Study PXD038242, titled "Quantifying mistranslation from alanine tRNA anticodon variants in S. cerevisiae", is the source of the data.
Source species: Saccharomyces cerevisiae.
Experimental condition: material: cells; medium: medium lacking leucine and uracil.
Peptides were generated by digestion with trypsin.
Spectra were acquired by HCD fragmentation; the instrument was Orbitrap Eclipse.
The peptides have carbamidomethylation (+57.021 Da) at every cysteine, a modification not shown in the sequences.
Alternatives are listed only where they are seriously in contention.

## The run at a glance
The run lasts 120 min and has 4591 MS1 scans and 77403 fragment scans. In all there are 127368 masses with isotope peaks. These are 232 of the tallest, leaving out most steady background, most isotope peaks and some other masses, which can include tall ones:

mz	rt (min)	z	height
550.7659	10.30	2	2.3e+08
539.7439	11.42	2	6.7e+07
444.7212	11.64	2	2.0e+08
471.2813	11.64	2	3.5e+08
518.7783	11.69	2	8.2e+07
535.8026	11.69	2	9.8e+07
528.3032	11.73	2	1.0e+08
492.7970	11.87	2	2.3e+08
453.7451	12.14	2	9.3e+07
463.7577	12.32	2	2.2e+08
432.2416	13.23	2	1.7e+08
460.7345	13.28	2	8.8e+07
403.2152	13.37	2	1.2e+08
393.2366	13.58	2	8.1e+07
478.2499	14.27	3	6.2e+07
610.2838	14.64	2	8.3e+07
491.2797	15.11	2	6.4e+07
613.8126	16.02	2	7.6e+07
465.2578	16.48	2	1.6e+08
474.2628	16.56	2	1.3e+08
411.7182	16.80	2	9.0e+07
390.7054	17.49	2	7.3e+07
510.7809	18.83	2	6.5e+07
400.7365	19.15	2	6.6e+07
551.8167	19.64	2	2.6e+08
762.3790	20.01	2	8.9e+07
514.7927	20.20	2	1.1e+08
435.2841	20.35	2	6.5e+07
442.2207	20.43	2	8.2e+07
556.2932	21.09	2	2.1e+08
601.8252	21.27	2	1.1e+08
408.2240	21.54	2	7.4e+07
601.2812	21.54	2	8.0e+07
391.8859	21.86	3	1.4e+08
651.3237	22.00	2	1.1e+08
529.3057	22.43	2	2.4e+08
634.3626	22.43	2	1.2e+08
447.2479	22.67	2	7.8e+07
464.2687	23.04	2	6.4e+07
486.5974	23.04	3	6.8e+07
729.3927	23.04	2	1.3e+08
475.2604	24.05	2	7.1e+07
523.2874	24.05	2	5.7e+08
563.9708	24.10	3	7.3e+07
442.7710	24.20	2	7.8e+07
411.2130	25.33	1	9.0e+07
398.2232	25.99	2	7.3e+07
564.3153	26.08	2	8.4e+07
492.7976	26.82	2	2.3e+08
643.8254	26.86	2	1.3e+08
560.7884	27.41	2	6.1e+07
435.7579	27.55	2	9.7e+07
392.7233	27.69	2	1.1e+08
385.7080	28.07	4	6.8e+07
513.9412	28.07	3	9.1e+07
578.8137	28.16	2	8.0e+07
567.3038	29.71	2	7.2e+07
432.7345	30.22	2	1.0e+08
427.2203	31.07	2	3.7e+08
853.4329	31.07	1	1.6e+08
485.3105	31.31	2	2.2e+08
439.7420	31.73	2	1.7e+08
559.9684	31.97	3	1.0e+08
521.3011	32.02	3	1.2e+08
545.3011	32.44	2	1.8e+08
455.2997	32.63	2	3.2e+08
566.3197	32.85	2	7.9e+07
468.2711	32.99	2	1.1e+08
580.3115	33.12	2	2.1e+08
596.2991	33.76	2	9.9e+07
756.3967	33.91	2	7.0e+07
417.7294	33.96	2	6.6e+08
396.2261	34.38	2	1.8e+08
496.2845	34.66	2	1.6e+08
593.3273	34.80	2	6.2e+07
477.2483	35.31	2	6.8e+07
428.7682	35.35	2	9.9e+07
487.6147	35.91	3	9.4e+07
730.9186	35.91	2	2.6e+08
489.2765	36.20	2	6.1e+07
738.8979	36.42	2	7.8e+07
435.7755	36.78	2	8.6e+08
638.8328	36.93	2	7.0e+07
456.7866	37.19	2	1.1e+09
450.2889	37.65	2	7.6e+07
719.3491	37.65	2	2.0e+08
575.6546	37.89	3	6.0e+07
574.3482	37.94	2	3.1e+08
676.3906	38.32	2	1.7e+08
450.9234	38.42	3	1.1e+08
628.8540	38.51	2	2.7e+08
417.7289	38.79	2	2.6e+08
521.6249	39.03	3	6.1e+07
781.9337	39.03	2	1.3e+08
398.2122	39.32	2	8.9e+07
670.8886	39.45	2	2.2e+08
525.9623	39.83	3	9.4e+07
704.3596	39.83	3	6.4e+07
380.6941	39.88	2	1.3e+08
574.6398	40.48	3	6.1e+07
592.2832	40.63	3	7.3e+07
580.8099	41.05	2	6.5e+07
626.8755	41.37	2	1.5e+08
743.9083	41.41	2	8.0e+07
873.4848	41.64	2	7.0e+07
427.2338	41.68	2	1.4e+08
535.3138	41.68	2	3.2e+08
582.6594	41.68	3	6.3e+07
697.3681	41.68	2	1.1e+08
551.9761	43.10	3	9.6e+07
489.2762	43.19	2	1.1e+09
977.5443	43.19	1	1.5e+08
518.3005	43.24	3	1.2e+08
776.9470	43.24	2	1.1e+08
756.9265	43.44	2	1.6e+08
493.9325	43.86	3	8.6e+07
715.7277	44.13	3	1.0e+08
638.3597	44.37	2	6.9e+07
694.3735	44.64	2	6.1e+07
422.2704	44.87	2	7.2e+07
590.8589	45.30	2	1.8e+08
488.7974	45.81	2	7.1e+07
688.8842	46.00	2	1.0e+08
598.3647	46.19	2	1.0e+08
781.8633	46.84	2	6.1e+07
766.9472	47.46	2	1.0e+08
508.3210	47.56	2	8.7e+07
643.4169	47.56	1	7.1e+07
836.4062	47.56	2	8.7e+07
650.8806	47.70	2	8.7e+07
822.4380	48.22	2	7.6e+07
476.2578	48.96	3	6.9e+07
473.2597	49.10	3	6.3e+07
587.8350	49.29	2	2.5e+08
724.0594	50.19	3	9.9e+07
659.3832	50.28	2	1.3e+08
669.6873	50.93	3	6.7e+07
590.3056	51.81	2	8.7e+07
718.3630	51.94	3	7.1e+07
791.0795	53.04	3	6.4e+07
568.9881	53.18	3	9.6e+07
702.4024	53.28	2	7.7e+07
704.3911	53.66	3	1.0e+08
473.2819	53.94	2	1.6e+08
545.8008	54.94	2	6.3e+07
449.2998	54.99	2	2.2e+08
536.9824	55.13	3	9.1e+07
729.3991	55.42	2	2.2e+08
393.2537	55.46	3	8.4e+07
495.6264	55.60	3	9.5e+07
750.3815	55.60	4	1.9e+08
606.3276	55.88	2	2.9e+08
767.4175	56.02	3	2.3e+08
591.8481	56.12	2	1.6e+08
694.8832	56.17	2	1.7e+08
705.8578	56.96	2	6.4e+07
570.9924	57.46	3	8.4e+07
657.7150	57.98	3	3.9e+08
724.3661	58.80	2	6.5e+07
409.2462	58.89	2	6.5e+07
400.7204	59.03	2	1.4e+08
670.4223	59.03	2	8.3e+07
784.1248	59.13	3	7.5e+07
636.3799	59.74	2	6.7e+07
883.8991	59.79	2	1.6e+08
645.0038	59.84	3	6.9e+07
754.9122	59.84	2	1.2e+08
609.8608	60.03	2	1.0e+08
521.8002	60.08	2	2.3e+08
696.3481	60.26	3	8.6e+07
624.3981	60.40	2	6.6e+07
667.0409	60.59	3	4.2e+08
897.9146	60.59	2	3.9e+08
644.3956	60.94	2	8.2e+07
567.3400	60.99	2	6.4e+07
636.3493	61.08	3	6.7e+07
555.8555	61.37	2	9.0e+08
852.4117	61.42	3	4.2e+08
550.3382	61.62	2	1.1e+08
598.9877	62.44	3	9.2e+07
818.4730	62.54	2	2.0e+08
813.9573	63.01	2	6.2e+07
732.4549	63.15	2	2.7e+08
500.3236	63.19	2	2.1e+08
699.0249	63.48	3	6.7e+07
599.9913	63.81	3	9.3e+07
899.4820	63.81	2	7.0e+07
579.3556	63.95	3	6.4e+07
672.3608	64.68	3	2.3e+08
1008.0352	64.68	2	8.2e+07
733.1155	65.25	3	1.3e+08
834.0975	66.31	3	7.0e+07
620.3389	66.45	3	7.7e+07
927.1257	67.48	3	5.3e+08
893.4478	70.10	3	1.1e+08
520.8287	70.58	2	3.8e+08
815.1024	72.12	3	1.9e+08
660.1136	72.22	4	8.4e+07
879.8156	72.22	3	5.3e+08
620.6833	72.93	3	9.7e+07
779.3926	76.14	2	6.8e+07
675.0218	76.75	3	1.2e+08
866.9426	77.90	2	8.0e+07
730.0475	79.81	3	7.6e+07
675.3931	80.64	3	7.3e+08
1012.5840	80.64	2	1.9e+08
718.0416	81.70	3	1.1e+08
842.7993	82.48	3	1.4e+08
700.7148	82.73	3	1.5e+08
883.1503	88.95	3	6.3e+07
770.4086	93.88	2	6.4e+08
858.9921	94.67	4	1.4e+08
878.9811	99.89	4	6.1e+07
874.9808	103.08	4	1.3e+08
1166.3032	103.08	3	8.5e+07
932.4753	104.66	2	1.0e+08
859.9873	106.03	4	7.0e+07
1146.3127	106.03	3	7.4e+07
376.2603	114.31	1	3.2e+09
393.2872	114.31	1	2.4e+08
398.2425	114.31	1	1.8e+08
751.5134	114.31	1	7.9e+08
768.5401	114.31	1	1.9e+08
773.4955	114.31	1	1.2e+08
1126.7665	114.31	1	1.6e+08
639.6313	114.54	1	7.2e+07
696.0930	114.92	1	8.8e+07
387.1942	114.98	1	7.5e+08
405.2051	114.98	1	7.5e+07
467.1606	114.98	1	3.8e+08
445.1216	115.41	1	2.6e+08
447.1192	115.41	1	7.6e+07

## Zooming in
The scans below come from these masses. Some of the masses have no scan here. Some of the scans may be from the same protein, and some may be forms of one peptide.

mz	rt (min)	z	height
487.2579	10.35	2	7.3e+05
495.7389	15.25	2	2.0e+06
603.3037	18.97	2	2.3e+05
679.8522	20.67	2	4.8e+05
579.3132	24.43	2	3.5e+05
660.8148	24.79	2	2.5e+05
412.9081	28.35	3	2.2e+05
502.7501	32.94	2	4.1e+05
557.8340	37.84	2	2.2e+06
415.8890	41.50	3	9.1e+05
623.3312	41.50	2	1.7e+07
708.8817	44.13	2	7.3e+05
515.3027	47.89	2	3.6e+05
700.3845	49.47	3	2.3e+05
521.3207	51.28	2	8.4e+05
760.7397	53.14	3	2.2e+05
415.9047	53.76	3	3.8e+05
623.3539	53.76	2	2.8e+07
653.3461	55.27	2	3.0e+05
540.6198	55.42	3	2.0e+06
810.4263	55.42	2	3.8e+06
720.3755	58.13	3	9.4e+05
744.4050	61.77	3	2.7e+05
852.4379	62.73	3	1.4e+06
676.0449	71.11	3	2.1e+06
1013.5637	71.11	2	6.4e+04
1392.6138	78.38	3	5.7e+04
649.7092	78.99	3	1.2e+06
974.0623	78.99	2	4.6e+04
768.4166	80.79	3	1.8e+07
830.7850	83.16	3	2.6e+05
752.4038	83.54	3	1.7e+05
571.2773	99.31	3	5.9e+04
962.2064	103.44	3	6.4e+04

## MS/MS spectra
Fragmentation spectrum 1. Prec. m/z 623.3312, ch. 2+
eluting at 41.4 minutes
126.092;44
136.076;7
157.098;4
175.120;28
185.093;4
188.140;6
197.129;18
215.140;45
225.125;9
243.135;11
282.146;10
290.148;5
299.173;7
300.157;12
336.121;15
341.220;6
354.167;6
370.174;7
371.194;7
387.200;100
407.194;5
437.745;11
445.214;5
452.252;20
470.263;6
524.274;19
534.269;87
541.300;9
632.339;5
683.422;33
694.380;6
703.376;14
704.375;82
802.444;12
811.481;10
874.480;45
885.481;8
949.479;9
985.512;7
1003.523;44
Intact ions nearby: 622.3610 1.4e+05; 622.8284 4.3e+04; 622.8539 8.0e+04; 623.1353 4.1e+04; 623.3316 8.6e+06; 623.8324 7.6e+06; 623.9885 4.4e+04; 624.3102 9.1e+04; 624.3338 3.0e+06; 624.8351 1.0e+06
Sequence: ELEK(ac)K(ac)FPDR
Match probability: 0.90
Ions assigned: imm K(ac)-NH3 (126.09), y1 (175.12), a2 (215.14), b2-H2O (225.13), b2 (243.14), int(EK(ac)-H2O) (282.15), y2 (290.15), int(EK(ac)) (300.16), int(K(ac)K(ac)) (341.22), b3-H2O (354.17), y3-NH3 (370.17), y3 (387.20), y6++ (437.75), int(EK(ac)K(ac)-H2O) (452.25), int(EK(ac)K(ac)) (470.26), b4-H2O (524.27), y4 (534.27), b5-H2O (694.38), y5 (704.38), y6 (874.48), y7-H2O (985.51), y7 (1003.52)

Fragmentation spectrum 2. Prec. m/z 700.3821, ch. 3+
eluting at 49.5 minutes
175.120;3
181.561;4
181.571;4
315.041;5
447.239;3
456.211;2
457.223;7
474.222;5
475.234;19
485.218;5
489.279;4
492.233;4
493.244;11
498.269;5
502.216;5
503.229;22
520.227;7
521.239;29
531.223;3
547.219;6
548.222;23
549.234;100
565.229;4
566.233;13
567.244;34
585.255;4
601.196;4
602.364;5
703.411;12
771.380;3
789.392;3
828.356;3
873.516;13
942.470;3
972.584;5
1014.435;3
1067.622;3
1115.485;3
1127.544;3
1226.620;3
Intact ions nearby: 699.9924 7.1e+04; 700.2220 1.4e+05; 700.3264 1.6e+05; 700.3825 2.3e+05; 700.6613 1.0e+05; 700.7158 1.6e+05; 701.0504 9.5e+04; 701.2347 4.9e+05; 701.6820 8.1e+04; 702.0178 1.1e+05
Sequence: EQLHTYK(ac)GQVK(ac)TLNLSR
Match probability: 0.40
Ions assigned: y1 (175.12), y4 (489.28), y5 (602.36), y6 (703.41), y7 (873.52), b7 (942.47), y8 (972.58), b9 (1127.54), b10 (1226.62)

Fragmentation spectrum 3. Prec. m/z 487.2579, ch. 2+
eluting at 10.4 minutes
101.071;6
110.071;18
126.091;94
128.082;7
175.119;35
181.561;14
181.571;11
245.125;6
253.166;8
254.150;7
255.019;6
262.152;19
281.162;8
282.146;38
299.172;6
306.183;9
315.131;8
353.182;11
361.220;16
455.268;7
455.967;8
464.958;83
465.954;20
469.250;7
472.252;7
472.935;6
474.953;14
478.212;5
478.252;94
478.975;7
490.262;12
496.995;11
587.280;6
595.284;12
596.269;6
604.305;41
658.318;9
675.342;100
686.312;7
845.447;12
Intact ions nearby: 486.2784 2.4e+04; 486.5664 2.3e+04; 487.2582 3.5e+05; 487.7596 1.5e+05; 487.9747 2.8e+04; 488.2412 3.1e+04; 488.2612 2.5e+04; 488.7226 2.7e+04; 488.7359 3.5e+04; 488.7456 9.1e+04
Sequence: QK(ac)ANEVSR
Match probability: 0.99
Ions assigned: a1 (101.07), imm K(ac)-NH3 (126.09), y1 (175.12), y2-NH3 (245.13), y2 (262.15), b2-H2O (281.16), b2-NH3 (282.15), b2 (299.17), int(ANE) (315.13), b3-NH3 (353.18), y3 (361.22), y4-H2O (472.25), parent-H2O++ (478.25), y4 (490.26), y5-NH3 (587.28), b5-H2O (595.28), b5-NH3 (596.27), y5 (604.31), y6-NH3 (658.32), y6 (675.34), y7 (845.45)

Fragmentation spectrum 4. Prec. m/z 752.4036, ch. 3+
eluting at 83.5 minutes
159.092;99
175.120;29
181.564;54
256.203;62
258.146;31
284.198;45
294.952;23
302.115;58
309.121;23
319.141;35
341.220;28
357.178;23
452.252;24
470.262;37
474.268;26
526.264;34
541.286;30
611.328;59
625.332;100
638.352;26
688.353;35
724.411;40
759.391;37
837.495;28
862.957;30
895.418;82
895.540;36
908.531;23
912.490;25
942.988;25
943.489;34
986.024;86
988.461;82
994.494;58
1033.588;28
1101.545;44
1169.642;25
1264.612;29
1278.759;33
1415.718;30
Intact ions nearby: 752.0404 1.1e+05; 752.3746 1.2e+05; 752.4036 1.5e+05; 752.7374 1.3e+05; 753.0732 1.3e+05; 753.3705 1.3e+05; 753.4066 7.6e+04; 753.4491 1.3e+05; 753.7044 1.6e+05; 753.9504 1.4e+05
Sequence: VASLADK(ac)LDMNFALIHK(ac)ER
Match probability: 0.85
Ions assigned: y1 (175.12), b3 (258.15), y3 (474.27), y4 (611.33), y5 (724.41), y6 (837.50), y7 (908.53), y15++ (942.99), y15++ iso1 (943.49), y9 (1169.64), y11 (1415.72)

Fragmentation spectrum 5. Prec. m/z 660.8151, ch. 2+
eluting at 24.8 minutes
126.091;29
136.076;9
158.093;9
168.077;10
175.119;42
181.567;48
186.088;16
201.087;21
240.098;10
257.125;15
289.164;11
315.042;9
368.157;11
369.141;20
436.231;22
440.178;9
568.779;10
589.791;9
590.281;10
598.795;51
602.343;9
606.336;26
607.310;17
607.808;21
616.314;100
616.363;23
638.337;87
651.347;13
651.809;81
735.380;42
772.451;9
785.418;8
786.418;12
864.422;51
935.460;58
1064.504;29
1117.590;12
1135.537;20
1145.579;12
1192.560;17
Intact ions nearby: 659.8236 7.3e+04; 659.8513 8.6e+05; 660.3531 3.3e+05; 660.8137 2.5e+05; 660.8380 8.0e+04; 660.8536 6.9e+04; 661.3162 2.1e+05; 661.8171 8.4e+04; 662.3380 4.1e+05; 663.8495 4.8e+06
Sequence: QGAEAEEK(ac)FNR
Match probability: 0.99
Ions assigned: imm K(ac)-NH3 (126.09), a2 (158.09), b2-H2O (168.08), y1 (175.12), b2 (186.09), int(AE) (201.09), b3-NH3 (240.10), b3 (257.13), y2 (289.16), b4-H2O (368.16), b4-NH3 (369.14), y3 (436.23), b5-NH3 (440.18), y4 (606.34), parent-H2O++ (651.81), y5 (735.38), y6 (864.42), y7 (935.46), y8 (1064.50), y9 (1135.54), y10 (1192.56)

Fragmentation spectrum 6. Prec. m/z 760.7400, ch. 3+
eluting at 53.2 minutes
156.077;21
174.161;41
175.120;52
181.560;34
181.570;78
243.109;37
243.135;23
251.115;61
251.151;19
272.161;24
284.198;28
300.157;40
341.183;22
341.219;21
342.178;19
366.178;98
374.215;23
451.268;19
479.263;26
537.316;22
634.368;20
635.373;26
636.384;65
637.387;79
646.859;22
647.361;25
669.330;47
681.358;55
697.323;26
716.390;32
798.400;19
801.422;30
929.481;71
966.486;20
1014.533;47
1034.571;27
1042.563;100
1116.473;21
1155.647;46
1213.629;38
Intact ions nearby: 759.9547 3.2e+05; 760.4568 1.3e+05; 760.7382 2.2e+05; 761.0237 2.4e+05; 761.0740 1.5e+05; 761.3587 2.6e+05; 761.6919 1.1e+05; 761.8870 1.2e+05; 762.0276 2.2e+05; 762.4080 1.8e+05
Sequence: IEELQNAK(ac)VAQGNNQLEAIR
Match probability: 0.90
Ions assigned: y1 (175.12), b2 (243.14), y8++ (479.26), b7 (798.40), y9 (1014.53), y11 (1213.63)

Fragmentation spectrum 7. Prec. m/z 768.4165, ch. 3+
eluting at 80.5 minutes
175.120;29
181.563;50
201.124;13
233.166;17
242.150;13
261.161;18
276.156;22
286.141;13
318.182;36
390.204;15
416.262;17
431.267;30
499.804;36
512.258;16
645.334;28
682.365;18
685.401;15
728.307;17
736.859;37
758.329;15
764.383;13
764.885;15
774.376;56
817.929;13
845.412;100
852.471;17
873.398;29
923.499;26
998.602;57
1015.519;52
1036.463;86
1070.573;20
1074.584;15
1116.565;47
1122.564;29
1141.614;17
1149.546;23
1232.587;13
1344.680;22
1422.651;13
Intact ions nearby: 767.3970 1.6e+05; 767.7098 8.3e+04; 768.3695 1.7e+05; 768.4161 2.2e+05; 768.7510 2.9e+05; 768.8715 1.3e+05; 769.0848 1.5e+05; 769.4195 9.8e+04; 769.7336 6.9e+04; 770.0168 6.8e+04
Sequence: FK(ac)LLSNTLDLTK(ac)AENDQLR
Match probability: 0.90
Ions assigned: y1 (175.12), b2 (318.18), y3 (416.26), b3 (431.27), y5 (645.33), y6 (774.38), y7 (845.41), y8 (1015.52), b9 (1074.58), y9 (1116.57), y11 (1344.68)

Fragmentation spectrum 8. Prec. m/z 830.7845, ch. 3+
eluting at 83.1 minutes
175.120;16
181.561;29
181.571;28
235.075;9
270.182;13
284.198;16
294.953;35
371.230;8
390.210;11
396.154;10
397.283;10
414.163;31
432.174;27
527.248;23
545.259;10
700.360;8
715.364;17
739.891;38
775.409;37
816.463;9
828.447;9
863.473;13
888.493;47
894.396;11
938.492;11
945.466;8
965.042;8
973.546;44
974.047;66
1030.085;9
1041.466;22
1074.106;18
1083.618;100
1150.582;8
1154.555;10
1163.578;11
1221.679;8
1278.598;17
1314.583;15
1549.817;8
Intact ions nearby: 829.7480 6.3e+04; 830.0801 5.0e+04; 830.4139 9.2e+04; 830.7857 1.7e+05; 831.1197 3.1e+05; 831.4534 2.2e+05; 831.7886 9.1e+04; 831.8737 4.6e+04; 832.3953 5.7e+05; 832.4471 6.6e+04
Sequence: (ac)-STNSIK(ac)LLAGNSHPGLAELISQR
Match probability: 0.90
Ions assigned: y1 (175.12), int(IK(ac)) (284.20), int(SIK(ac)) (371.23), y3 (390.21), int(IK(ac)L) (397.28), b4-H2O (414.16), b4 (432.17), b5-H2O (527.25), b5 (545.26), b6 (715.36), y14++ (739.89), y15++ (775.41), y7 (816.46), b7 (828.45), y17++ (888.49), y18-NH3++ (965.04), y18++ (973.55), y18++ iso1 (974.05), y19++ (1030.09), y10 (1083.62), y15 (1549.82)

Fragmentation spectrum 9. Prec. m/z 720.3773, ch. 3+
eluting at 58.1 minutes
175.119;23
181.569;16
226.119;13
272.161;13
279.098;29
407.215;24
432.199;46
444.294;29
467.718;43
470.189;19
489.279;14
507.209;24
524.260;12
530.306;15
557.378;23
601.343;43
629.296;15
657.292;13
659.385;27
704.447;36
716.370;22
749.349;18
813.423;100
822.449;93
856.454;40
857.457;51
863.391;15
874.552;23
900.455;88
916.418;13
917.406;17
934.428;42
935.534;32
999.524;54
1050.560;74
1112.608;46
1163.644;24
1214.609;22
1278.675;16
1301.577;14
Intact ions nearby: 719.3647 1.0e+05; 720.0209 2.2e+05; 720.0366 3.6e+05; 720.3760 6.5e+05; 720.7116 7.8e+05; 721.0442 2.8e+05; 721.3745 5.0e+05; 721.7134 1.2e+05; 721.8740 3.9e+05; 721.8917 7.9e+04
Sequence: TK(ac)TDFNNAILVSPDAGGAK(ac)R
Match probability: 0.80
Ions assigned: y1 (175.12), b2 (272.16), y8++ (407.22), b7++ (432.20), b8++ (467.72), b9++ (524.26), y5 (530.31), y6 (601.34), y7 (716.37), b6 (749.35), y8 (813.42), b7 (863.39), y9 (900.46), b8-H2O (916.42), b8-NH3 (917.41), b8 (934.43), y10 (999.52), y11 (1112.61)

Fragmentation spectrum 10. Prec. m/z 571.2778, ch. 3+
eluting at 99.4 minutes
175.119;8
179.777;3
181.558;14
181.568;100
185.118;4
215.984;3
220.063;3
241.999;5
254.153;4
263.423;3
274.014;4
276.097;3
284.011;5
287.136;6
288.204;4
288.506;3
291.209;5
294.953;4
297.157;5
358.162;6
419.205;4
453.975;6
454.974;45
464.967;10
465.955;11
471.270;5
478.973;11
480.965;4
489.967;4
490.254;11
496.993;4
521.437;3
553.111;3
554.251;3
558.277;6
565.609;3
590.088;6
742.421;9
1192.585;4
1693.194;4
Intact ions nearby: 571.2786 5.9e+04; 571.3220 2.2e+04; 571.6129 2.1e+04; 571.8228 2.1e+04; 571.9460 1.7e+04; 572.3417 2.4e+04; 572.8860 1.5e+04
Sequence: unidentified

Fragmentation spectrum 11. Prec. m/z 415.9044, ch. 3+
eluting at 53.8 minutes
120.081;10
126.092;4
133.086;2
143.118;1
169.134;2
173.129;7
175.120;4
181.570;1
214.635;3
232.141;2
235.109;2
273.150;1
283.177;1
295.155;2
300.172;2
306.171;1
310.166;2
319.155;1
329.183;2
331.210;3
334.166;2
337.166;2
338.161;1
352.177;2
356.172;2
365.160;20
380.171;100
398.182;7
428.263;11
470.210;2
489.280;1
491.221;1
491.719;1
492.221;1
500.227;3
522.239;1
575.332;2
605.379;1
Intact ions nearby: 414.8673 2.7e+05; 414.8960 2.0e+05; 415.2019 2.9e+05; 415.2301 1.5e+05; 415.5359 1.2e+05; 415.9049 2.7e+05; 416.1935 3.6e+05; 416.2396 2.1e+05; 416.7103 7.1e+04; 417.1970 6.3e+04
Sequence: SAK(ac)AGLTFPVGR
Match probability: 0.85
Other contenders: (ac)-SAKAGLTFPVGR [0.10]
Localization is not certain.
Ions assigned (best match): imm F (120.08), imm K(ac)-NH3 (126.09), imm K(ac) (143.12), y1 (175.12), y4++ (214.64), y2 (232.14), b3 (329.18), y3 (331.21), y4 (428.26), y5 (575.33)

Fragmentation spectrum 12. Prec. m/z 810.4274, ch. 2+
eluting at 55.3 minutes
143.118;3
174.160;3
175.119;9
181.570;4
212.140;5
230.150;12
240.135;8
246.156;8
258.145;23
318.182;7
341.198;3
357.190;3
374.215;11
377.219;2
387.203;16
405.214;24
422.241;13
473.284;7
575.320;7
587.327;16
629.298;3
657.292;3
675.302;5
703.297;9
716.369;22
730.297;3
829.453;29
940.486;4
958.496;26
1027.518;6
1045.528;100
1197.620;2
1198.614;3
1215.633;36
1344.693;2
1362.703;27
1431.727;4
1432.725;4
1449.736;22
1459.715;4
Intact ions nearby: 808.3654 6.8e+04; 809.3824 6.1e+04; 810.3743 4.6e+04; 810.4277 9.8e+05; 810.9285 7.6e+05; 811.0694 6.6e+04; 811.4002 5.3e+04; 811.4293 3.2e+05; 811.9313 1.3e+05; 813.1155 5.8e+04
Sequence: K(ac)SFK(ac)SELENVQAR
Match probability: 0.90
Ions assigned: a1 (143.12), y1 (175.12), a2 (230.15), b2-H2O (240.14), y2 (246.16), b2 (258.15), int(FK(ac)) (318.18), y3-NH3 (357.19), y3 (374.22), a3 (377.22), b3-H2O (387.20), b3 (405.21), y4 (473.28), b4 (575.32), y5 (587.33), y6 (716.37), y7 (829.45), y8-H2O (940.49), y8 (958.50), y9-H2O (1027.52), y9 (1045.53), y10-H2O (1197.62), y10-NH3 (1198.61), y10 (1215.63), y11-H2O (1344.69), y11 (1362.70), y12-H2O (1431.73), y12-H2O iso1 (1432.73), y12 (1449.74)

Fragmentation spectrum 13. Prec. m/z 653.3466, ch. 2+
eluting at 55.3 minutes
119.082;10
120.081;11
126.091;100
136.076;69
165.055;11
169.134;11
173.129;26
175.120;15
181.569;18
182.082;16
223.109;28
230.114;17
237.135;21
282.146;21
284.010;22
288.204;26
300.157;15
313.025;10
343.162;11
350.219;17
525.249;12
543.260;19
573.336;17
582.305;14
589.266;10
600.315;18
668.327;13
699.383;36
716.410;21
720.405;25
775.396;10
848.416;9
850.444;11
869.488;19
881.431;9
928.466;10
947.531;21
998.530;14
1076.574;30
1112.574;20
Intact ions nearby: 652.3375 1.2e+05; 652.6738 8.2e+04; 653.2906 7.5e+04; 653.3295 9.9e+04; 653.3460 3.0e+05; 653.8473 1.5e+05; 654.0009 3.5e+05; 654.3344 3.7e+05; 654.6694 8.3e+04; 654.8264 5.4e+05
Sequence: TQEGK(ac)FGIDLR
Match probability: 0.99
Ions assigned: imm F (120.08), imm K(ac)-NH3 (126.09), y1 (175.12), b2 (230.11), y2 (288.20), y5 (573.34), y6 (720.41), y8 (947.53), y9 (1076.57)

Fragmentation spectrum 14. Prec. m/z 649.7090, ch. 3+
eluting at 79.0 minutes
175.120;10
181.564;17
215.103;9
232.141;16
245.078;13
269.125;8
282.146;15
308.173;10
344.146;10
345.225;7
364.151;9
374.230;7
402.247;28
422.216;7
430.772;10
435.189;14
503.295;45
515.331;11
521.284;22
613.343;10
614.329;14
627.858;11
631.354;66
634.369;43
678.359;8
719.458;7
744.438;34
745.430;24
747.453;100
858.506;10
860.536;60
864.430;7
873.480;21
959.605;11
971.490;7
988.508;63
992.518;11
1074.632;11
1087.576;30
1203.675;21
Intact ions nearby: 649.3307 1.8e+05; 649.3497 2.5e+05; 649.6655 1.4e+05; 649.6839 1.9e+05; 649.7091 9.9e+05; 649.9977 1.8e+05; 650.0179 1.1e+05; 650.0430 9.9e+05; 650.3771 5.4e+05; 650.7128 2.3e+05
Sequence: K(ac)HNVLLIVDEIQTGIGR
Match probability: 0.98
Ions assigned: y1 (175.12), int(VD) (215.10), y2 (232.14), int(DE) (245.08), b2 (308.17), int(VDE) (344.15), y3 (345.23), b6++ (374.23), y4 (402.25), b3 (422.22), b7++ (430.77), y5 (503.30), b4 (521.28), y6-H2O (613.34), y6-NH3 (614.33), y6 (631.35), b5 (634.37), a6 (719.46), y7 (744.44), b6 (747.45), b7 (860.54), y8 (873.48), b8 (959.61), y9-NH3 (971.49), y9 (988.51), b9 (1074.63), y10 (1087.58), b10 (1203.68)

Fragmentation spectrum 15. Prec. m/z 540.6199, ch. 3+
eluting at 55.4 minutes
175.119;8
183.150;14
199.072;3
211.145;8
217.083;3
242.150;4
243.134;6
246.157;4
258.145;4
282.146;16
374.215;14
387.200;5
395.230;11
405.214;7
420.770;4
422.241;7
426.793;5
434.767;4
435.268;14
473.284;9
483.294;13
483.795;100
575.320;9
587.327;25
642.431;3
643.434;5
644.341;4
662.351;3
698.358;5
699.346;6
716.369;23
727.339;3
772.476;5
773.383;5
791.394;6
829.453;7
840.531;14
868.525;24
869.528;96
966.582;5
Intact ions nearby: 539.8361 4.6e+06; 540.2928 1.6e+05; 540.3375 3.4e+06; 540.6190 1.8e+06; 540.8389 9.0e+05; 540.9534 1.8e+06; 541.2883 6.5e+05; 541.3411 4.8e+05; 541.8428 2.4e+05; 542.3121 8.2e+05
Same neutral mass as scan 12, in a different charge state and at about the same time. The peaks in common include scan 12's b4, y1, y2, y3, y4, y5, y6 and y7.
Sequence: K(ac)SFK(ac)SELENVQAR
Match probability: 0.85
Ions assigned: y1 (175.12), y2 (246.16), b2 (258.15), y3 (374.22), b3-H2O (387.20), b3 (405.21), y4 (473.28), b4 (575.32), y5 (587.33), b5-H2O (644.34), b5 (662.35), y6-H2O (698.36), y6-NH3 (699.35), y6 (716.37), b6-H2O (773.38), b6 (791.39), y7 (829.45)

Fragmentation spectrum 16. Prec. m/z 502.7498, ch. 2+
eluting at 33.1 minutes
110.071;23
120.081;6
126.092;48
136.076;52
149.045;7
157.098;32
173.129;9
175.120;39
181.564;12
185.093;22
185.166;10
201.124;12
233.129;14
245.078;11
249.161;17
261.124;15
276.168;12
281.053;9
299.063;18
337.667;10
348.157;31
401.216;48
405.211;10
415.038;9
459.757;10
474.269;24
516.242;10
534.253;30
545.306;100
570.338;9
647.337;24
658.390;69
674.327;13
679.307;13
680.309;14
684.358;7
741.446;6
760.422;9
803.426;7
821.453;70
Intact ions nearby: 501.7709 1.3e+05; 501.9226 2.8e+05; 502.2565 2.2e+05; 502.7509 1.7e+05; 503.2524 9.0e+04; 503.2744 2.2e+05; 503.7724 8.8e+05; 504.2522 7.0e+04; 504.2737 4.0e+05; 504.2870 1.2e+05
Sequence: EDLLEETR
Match probability: 0.99
Ions assigned: y1 (175.12), b2 (245.08), y2 (276.17), y3 (405.21), y4-H2O (516.24), y4 (534.25), y5 (647.34), y6 (760.42)

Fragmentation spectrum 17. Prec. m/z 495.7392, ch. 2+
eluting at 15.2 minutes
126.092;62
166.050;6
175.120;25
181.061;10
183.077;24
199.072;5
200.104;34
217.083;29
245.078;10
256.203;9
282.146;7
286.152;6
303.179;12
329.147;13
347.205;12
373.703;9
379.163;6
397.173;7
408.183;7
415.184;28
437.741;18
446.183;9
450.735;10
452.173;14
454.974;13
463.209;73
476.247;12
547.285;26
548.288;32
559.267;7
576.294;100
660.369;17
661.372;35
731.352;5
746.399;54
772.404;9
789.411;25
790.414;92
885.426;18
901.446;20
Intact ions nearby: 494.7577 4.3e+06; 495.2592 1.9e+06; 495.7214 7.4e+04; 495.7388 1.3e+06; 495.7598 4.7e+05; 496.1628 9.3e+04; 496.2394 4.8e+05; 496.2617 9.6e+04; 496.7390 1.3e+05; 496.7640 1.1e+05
Sequence: DEK(ac)LCQR
Match probability: 0.99
Ions assigned: imm K(ac)-NH3 (126.09), y1 (175.12), a2 (217.08), b2 (245.08), y2-NH3 (286.15), y2 (303.18), y5++ (373.70), b3-H2O (397.17), b3 (415.18), y3-NH3 (446.18), y3 (463.21), y4-NH3 (559.27), y4 (576.29), y5 (746.40)

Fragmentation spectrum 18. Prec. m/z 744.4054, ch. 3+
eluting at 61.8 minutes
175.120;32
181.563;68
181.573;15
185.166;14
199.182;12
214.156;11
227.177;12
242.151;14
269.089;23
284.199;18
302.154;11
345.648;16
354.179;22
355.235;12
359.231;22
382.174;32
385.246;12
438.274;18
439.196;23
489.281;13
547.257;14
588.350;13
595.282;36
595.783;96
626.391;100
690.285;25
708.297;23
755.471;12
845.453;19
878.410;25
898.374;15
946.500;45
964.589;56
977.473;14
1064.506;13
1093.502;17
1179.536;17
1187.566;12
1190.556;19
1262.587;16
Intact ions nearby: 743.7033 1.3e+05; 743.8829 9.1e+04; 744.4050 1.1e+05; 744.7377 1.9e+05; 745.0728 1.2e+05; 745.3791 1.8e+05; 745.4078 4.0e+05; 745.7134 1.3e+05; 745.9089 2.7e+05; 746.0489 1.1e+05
Sequence: LK(ac)TSK(ac)LSQDSLTEQVNSLR
Match probability: 0.40
Ions assigned: y1 (175.12), b2 (284.20), b3 (385.25), y4 (489.28), y5 (588.35), b6 (755.47), y7 (845.45), y8 (946.50)

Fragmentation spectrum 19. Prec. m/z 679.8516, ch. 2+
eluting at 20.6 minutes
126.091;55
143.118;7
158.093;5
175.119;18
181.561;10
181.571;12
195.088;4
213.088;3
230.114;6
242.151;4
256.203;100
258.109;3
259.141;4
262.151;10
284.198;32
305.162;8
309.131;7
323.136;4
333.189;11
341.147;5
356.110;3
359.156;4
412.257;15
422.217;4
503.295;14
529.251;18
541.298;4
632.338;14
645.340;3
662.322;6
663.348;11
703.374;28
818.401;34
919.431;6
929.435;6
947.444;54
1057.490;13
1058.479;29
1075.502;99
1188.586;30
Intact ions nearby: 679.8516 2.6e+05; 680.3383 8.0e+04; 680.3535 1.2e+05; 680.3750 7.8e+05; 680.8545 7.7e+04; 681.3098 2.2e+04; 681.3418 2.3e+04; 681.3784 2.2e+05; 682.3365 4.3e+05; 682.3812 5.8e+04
Sequence: K(ac)LQEDAEK(ac)ASR
Match probability: 0.90
Ions assigned: imm K(ac)-NH3 (126.09), a1 (143.12), y1-NH3 (158.09), y1 (175.12), int(QE-CO) (230.11), int(LQ) (242.15), a2 (256.20), int(QE) (258.11), y2 (262.15), b2 (284.20), y3 (333.19), b3 (412.26), y4 (503.30), y9-H2O++ (529.25), b4 (541.30), y5 (632.34), y6 (703.37), y7 (818.40), y8-H2O (929.44), y8 (947.44), y9-H2O (1057.49), y9-NH3 (1058.48), y9 (1075.50), y10 (1188.59)

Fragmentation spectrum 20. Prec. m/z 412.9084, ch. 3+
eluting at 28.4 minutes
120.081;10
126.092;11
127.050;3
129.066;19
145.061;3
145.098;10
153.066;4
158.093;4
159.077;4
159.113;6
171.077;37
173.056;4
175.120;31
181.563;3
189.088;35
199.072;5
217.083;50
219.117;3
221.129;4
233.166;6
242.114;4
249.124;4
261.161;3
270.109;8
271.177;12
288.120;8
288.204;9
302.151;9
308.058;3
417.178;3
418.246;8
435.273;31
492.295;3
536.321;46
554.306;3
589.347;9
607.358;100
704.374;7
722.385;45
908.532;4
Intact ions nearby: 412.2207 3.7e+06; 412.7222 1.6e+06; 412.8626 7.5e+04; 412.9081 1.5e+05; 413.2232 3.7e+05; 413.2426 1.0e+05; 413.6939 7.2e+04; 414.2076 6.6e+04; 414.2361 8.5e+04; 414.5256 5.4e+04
Sequence: TGK(ac)ALK(ac)EHLR
Match probability: 0.40
Ions assigned: imm K(ac)-NH3 (126.09), y1-NH3 (158.09), b2 (159.08), y1 (175.12), y2-NH3 (271.18), y2 (288.20), y4 (554.31), y7 (908.53)

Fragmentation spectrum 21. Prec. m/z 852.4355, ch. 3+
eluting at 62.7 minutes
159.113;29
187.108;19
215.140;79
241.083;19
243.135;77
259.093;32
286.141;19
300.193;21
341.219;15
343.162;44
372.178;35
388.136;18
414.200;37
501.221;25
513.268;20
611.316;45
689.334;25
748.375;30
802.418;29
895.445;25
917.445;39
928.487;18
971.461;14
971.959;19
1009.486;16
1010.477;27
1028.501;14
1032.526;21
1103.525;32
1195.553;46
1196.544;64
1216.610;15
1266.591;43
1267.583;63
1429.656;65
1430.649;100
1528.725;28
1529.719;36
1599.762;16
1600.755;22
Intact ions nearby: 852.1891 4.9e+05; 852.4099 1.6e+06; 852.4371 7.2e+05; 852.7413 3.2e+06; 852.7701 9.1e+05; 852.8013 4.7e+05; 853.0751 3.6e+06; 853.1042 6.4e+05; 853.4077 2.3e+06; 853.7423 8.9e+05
Sequence: SVLASTSADHTVK(ac)LWDLNSGNAAR
Match probability: 0.90
Ions assigned: a2 (159.11), b2 (187.11), b3 (300.19), y7 (689.33), y8 (802.42), y9 (917.45), y10 (1103.53), y11 (1216.61)

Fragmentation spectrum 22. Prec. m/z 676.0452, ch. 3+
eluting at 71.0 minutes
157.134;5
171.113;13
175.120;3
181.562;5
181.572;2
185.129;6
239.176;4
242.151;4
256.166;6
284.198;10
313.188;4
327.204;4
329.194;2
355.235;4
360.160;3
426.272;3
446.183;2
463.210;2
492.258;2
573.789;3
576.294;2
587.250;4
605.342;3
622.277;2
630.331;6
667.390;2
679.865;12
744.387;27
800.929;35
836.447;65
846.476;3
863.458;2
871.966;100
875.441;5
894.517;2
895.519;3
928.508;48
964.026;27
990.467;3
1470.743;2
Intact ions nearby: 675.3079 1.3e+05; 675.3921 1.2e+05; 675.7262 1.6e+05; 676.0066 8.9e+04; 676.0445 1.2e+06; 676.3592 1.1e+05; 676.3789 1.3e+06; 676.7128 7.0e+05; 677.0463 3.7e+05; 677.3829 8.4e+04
Against scan 17, the neutral mass is about 1035.65 Da heavier. Recurring here: that scan's y1, y3 and y4.
Sequence: VAIAALEVIRDEK(ac)LCQR
Match probability: 0.99
Ions assigned: int(AI-CO) (157.13), b2 (171.11), y1 (175.12), int(AI) (185.13), int(AIA) (256.17), b3 (284.20), int(AIAA) (327.20), b4 (355.24), b5 (426.27), y3-NH3 (446.18), y3 (463.21), y8++ (573.79), y4 (576.29), y9++ (630.33), y10++ (679.87), y11++ (744.39), y12++ (800.93), y13++ (836.45), y14-NH3++ (863.46), y14++ (871.97), y6 (875.44), y15++ (928.51), y16++ (964.03), y7 (990.47), y11-NH3 (1470.74)

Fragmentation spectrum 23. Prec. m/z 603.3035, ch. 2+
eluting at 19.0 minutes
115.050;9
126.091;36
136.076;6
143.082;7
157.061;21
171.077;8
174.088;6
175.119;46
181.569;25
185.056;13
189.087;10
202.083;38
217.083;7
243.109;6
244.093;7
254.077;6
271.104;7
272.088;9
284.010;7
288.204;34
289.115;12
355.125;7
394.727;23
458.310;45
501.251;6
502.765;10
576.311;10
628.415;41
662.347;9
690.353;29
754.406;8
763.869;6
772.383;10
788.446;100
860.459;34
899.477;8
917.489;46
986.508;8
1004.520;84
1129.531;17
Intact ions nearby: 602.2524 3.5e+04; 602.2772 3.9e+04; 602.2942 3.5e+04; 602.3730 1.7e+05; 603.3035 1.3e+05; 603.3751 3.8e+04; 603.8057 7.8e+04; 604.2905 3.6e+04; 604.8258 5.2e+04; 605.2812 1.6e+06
Sequence: SNSECK(ac)K(ac)LR
Match probability: 0.90
Ions assigned: imm K(ac)-NH3 (126.09), a2 (174.09), y1 (175.12), b2-NH3 (185.06), int(SE-CO) (189.09), b2 (202.08), int(SE) (217.08), b3-H2O (271.10), b3-NH3 (272.09), y2 (288.20), b3 (289.12), y5++ (394.73), y3 (458.31), int(CK(ac)K(ac)) (501.25), y7++ (502.77), y4 (628.42), y5 (788.45), y6-H2O (899.48), y6 (917.49), y7-H2O (986.51), y7 (1004.52)

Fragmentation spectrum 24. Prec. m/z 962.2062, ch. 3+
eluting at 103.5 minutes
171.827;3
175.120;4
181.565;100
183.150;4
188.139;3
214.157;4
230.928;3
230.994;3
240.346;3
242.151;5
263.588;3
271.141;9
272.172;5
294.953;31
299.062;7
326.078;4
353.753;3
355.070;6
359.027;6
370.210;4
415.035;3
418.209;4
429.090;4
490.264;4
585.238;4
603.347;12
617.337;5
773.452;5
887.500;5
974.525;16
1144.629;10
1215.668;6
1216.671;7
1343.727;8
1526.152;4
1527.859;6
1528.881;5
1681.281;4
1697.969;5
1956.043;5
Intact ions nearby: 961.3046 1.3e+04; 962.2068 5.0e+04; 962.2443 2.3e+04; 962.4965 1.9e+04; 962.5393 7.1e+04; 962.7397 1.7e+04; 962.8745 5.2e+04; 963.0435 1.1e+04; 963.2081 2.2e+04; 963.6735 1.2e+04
Sequence: AAQLGSSFIAQLK(ac)ALQAK(ac)SNGIISEVR
Match probability: 0.35
Ions assigned: y1 (175.12), b3 (271.14), int(QAK(ac)) (370.21), y4 (490.26), y5 (603.35), y7 (773.45), y8 (887.50), y9 (974.53), y10 (1144.63), y11 (1215.67), y11 iso1 (1216.67), y12 (1343.73), y14 (1527.86), y15 (1697.97)

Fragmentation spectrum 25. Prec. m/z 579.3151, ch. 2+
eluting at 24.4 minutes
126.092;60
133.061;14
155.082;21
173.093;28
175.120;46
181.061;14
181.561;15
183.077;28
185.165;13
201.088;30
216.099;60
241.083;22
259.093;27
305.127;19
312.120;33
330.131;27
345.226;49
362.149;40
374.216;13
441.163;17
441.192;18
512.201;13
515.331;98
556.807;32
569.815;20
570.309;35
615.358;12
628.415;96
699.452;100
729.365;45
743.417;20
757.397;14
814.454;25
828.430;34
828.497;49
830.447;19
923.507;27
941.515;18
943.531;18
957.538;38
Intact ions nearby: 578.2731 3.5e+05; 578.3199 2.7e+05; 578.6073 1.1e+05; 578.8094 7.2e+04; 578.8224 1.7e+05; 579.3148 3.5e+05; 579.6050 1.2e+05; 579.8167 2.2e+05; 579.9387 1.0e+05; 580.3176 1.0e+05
Sequence: EAEEALK(ac)K(ac)R
Match probability: 0.90
Ions assigned: imm K(ac)-NH3 (126.09), a2 (173.09), y1 (175.12), b2-H2O (183.08), b2 (201.09), int(EE-H2O) (241.08), int(EE) (259.09), b3-H2O (312.12), b3 (330.13), y2 (345.23), b4-H2O (441.16), b5-H2O (512.20), y3 (515.33), parent-H2O++ (570.31), y4 (628.42), y5 (699.45), y6 (828.50), y7 (957.54)

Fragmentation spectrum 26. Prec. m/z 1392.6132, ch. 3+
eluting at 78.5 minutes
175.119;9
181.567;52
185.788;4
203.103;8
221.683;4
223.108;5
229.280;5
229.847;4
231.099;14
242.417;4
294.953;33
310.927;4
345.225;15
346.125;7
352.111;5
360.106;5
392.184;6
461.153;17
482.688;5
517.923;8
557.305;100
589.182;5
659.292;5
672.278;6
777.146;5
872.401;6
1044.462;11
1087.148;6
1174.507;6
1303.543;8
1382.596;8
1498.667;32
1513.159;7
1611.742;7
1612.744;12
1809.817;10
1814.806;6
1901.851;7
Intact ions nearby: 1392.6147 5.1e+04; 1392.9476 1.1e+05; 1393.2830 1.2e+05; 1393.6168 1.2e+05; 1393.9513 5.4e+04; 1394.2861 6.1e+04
Sequence: TEDDVSYLDIYVYDDGAGFHSSDIPVEEGDEADPDVAR
Match probability: 0.90
Ions assigned: y1 (175.12), a2 (203.10), b2 (231.10), y3 (345.23), b3 (346.13), int(EDD) (360.11), int(YLD) (392.18), b4 (461.15), y5 (557.31), y10 (1044.46), y14 (1498.67), y28++ (1513.16), y15 (1611.74), y15 iso1 (1612.74)

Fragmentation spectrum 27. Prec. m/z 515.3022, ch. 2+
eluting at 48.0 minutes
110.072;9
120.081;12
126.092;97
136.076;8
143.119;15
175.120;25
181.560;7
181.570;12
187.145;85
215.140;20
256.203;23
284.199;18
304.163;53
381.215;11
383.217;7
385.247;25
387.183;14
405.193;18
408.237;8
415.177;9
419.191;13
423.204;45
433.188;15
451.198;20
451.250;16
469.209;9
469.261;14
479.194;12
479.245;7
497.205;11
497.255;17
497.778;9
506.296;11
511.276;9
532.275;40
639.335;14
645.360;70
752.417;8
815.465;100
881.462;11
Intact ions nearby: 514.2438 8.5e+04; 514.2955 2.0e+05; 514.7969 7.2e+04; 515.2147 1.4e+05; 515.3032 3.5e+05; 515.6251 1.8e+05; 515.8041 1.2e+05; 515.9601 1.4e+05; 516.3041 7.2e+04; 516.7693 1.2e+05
Sequence: TLK(ac)ILDER
Match probability: 0.99
Ions assigned: imm K(ac)-NH3 (126.09), imm K(ac) (143.12), y1 (175.12), a2 (187.15), b2 (215.14), int(LK(ac)-CO) (256.20), int(LK(ac)) (284.20), y2 (304.16), b3 (385.25), y6++ (408.24), y3 (419.19), parent-H2O++ (506.30), y4 (532.28), y5 (645.36), y6 (815.47)

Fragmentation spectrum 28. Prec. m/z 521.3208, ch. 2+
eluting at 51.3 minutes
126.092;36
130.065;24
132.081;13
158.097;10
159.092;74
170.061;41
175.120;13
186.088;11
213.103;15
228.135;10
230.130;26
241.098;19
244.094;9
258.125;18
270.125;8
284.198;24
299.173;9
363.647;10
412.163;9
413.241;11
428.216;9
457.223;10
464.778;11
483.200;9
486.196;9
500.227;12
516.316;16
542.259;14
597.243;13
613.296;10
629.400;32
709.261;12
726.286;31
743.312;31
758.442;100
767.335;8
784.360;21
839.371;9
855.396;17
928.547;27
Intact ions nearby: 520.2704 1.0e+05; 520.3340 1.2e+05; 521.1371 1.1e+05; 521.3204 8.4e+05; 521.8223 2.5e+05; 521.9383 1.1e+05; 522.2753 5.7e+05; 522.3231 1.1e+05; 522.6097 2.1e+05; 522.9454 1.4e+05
Sequence: LK(ac)EIELVR
Match probability: 0.99
Ions assigned: imm K(ac)-NH3 (126.09), y1 (175.12), b2 (284.20), b3 (413.24), y7++ (464.78), y4 (516.32), y5 (629.40), y6 (758.44), y7 (928.55)

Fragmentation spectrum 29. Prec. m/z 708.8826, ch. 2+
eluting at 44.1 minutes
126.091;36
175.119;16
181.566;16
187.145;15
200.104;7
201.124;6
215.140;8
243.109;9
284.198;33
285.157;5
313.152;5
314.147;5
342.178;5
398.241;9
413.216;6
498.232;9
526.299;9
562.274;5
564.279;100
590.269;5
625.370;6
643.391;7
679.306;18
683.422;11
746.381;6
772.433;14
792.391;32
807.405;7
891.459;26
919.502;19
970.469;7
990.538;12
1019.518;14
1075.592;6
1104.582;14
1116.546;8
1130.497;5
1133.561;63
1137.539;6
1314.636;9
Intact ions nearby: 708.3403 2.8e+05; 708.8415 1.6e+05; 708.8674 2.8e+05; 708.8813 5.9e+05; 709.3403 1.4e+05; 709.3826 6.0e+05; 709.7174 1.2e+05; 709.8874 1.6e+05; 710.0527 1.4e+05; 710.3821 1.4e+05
Sequence: LK(ac)NQVLDPYER
Match probability: 0.98
Ions assigned: imm K(ac)-NH3 (126.09), y1 (175.12), int(NQ) (243.11), b2 (284.20), int(K(ac)N) (285.16), int(NQV) (342.18), b3 (398.24), int(K(ac)NQ) (413.22), b4 (526.30), y4 (564.28), b5 (625.37), y5 (679.31), y6 (792.39), y7 (891.46), y8 (1019.52), y9 (1133.56)

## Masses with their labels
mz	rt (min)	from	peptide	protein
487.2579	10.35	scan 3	QK(ac)ANEVSR	PRS2
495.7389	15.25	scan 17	DEK(ac)LCQR	CAR2
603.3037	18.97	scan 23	SNSECK(ac)K(ac)LR	MLP1
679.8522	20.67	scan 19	K(ac)LQEDAEK(ac)ASR	MLP1
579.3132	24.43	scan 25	EAEEALK(ac)K(ac)R	MLP1
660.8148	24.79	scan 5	QGAEAEEK(ac)FNR	MLP1
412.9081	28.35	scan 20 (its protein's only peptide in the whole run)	TGK(ac)ALK(ac)EHLR (only a guess)	FCP1, if the peptide is right (rests on one peptide)
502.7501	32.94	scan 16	EDLLEETR	MLP1
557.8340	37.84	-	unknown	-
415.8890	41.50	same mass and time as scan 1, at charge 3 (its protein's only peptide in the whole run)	ELEK(ac)K(ac)FPDR	RPS7B (rests on one peptide)
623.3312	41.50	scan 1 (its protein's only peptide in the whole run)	ELEK(ac)K(ac)FPDR	RPS7B (rests on one peptide)
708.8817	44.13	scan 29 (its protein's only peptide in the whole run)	LK(ac)NQVLDPYER	COG5 (rests on one peptide)
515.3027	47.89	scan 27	TLK(ac)ILDER	MLP1
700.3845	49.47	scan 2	EQLHTYK(ac)GQVK(ac)TLNLSR (only a guess)	MLP1, if the peptide is right
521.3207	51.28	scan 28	LK(ac)EIELVR	MLP1
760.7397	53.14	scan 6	IEELQNAK(ac)VAQGNNQLEAIR	MLP1
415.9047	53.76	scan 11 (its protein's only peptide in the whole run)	SAK(ac)AGLTFPVGR (site uncertain)	HTA1 (or a close relative) (rests on one peptide)
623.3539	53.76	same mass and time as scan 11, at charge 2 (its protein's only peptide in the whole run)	SAK(ac)AGLTFPVGR (site uncertain)	HTA1 (or a close relative) (rests on one peptide)
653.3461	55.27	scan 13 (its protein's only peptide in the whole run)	TQEGK(ac)FGIDLR	NSE1 (rests on one peptide)
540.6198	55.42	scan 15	K(ac)SFK(ac)SELENVQAR	PWP1
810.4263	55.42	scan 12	K(ac)SFK(ac)SELENVQAR	PWP1
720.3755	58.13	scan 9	TK(ac)TDFNNAILVSPDAGGAK(ac)R (uncertain)	PRS2, if the peptide is right
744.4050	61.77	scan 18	LK(ac)TSK(ac)LSQDSLTEQVNSLR (only a guess)	MLP1, if the peptide is right
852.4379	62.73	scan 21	SVLASTSADHTVK(ac)LWDLNSGNAAR	PWP1
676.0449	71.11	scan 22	VAIAALEVIRDEK(ac)LCQR	CAR2
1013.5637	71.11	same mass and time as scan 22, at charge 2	VAIAALEVIRDEK(ac)LCQR	CAR2
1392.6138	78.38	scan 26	TEDDVSYLDIYVYDDGAGFHSSDIPVEEGDEADPDVAR	PWP1
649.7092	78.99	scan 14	K(ac)HNVLLIVDEIQTGIGR	CAR2
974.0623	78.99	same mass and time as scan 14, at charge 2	K(ac)HNVLLIVDEIQTGIGR	CAR2
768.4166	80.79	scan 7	FK(ac)LLSNTLDLTK(ac)AENDQLR	MLP1
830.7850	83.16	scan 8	(ac)-STNSIK(ac)LLAGNSHPGLAELISQR	PRS2
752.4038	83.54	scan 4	VASLADK(ac)LDMNFALIHK(ac)ER	PRS2
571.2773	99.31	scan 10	unknown	-
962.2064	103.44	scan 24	AAQLGSSFIAQLK(ac)ALQAK(ac)SNGIISEVR (only a guess)	CAR2, if the peptide is right

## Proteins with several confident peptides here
- Scans 3, 4 and 8: 3 peptides of Ribose-phosphate pyrophosphokinase 2 (PRS2, P38620). These scans cover residues 2-24 and 181-207 of its 318 residues. Scan 9 may belong here too.
- Scans 5, 6, 7, 16, 19, 23, 25, 27 and 28: 9 peptides of Protein MLP1 (MLP1, Q02455). These scans cover residues 144-159, 165-173, 693-711, 795-802, 1321-1331, 1375-1405 and 1523-1531 of its 1875 residues. Scans 2 and 18 may belong here too.
- Scans 12, 15, 21 and 26: 3 peptides of Periodic tryptophan protein 1 (PWP1, P21304). These scans cover residues 152-189, 300-323 and 514-526 of its 576 residues.
- Scans 14, 17 and 22: 3 peptides of Ornithine aminotransferase (CAR2, P07991). These scans cover residues 233-249 and 312-328 of its 424 residues. Scan 24 may belong here too.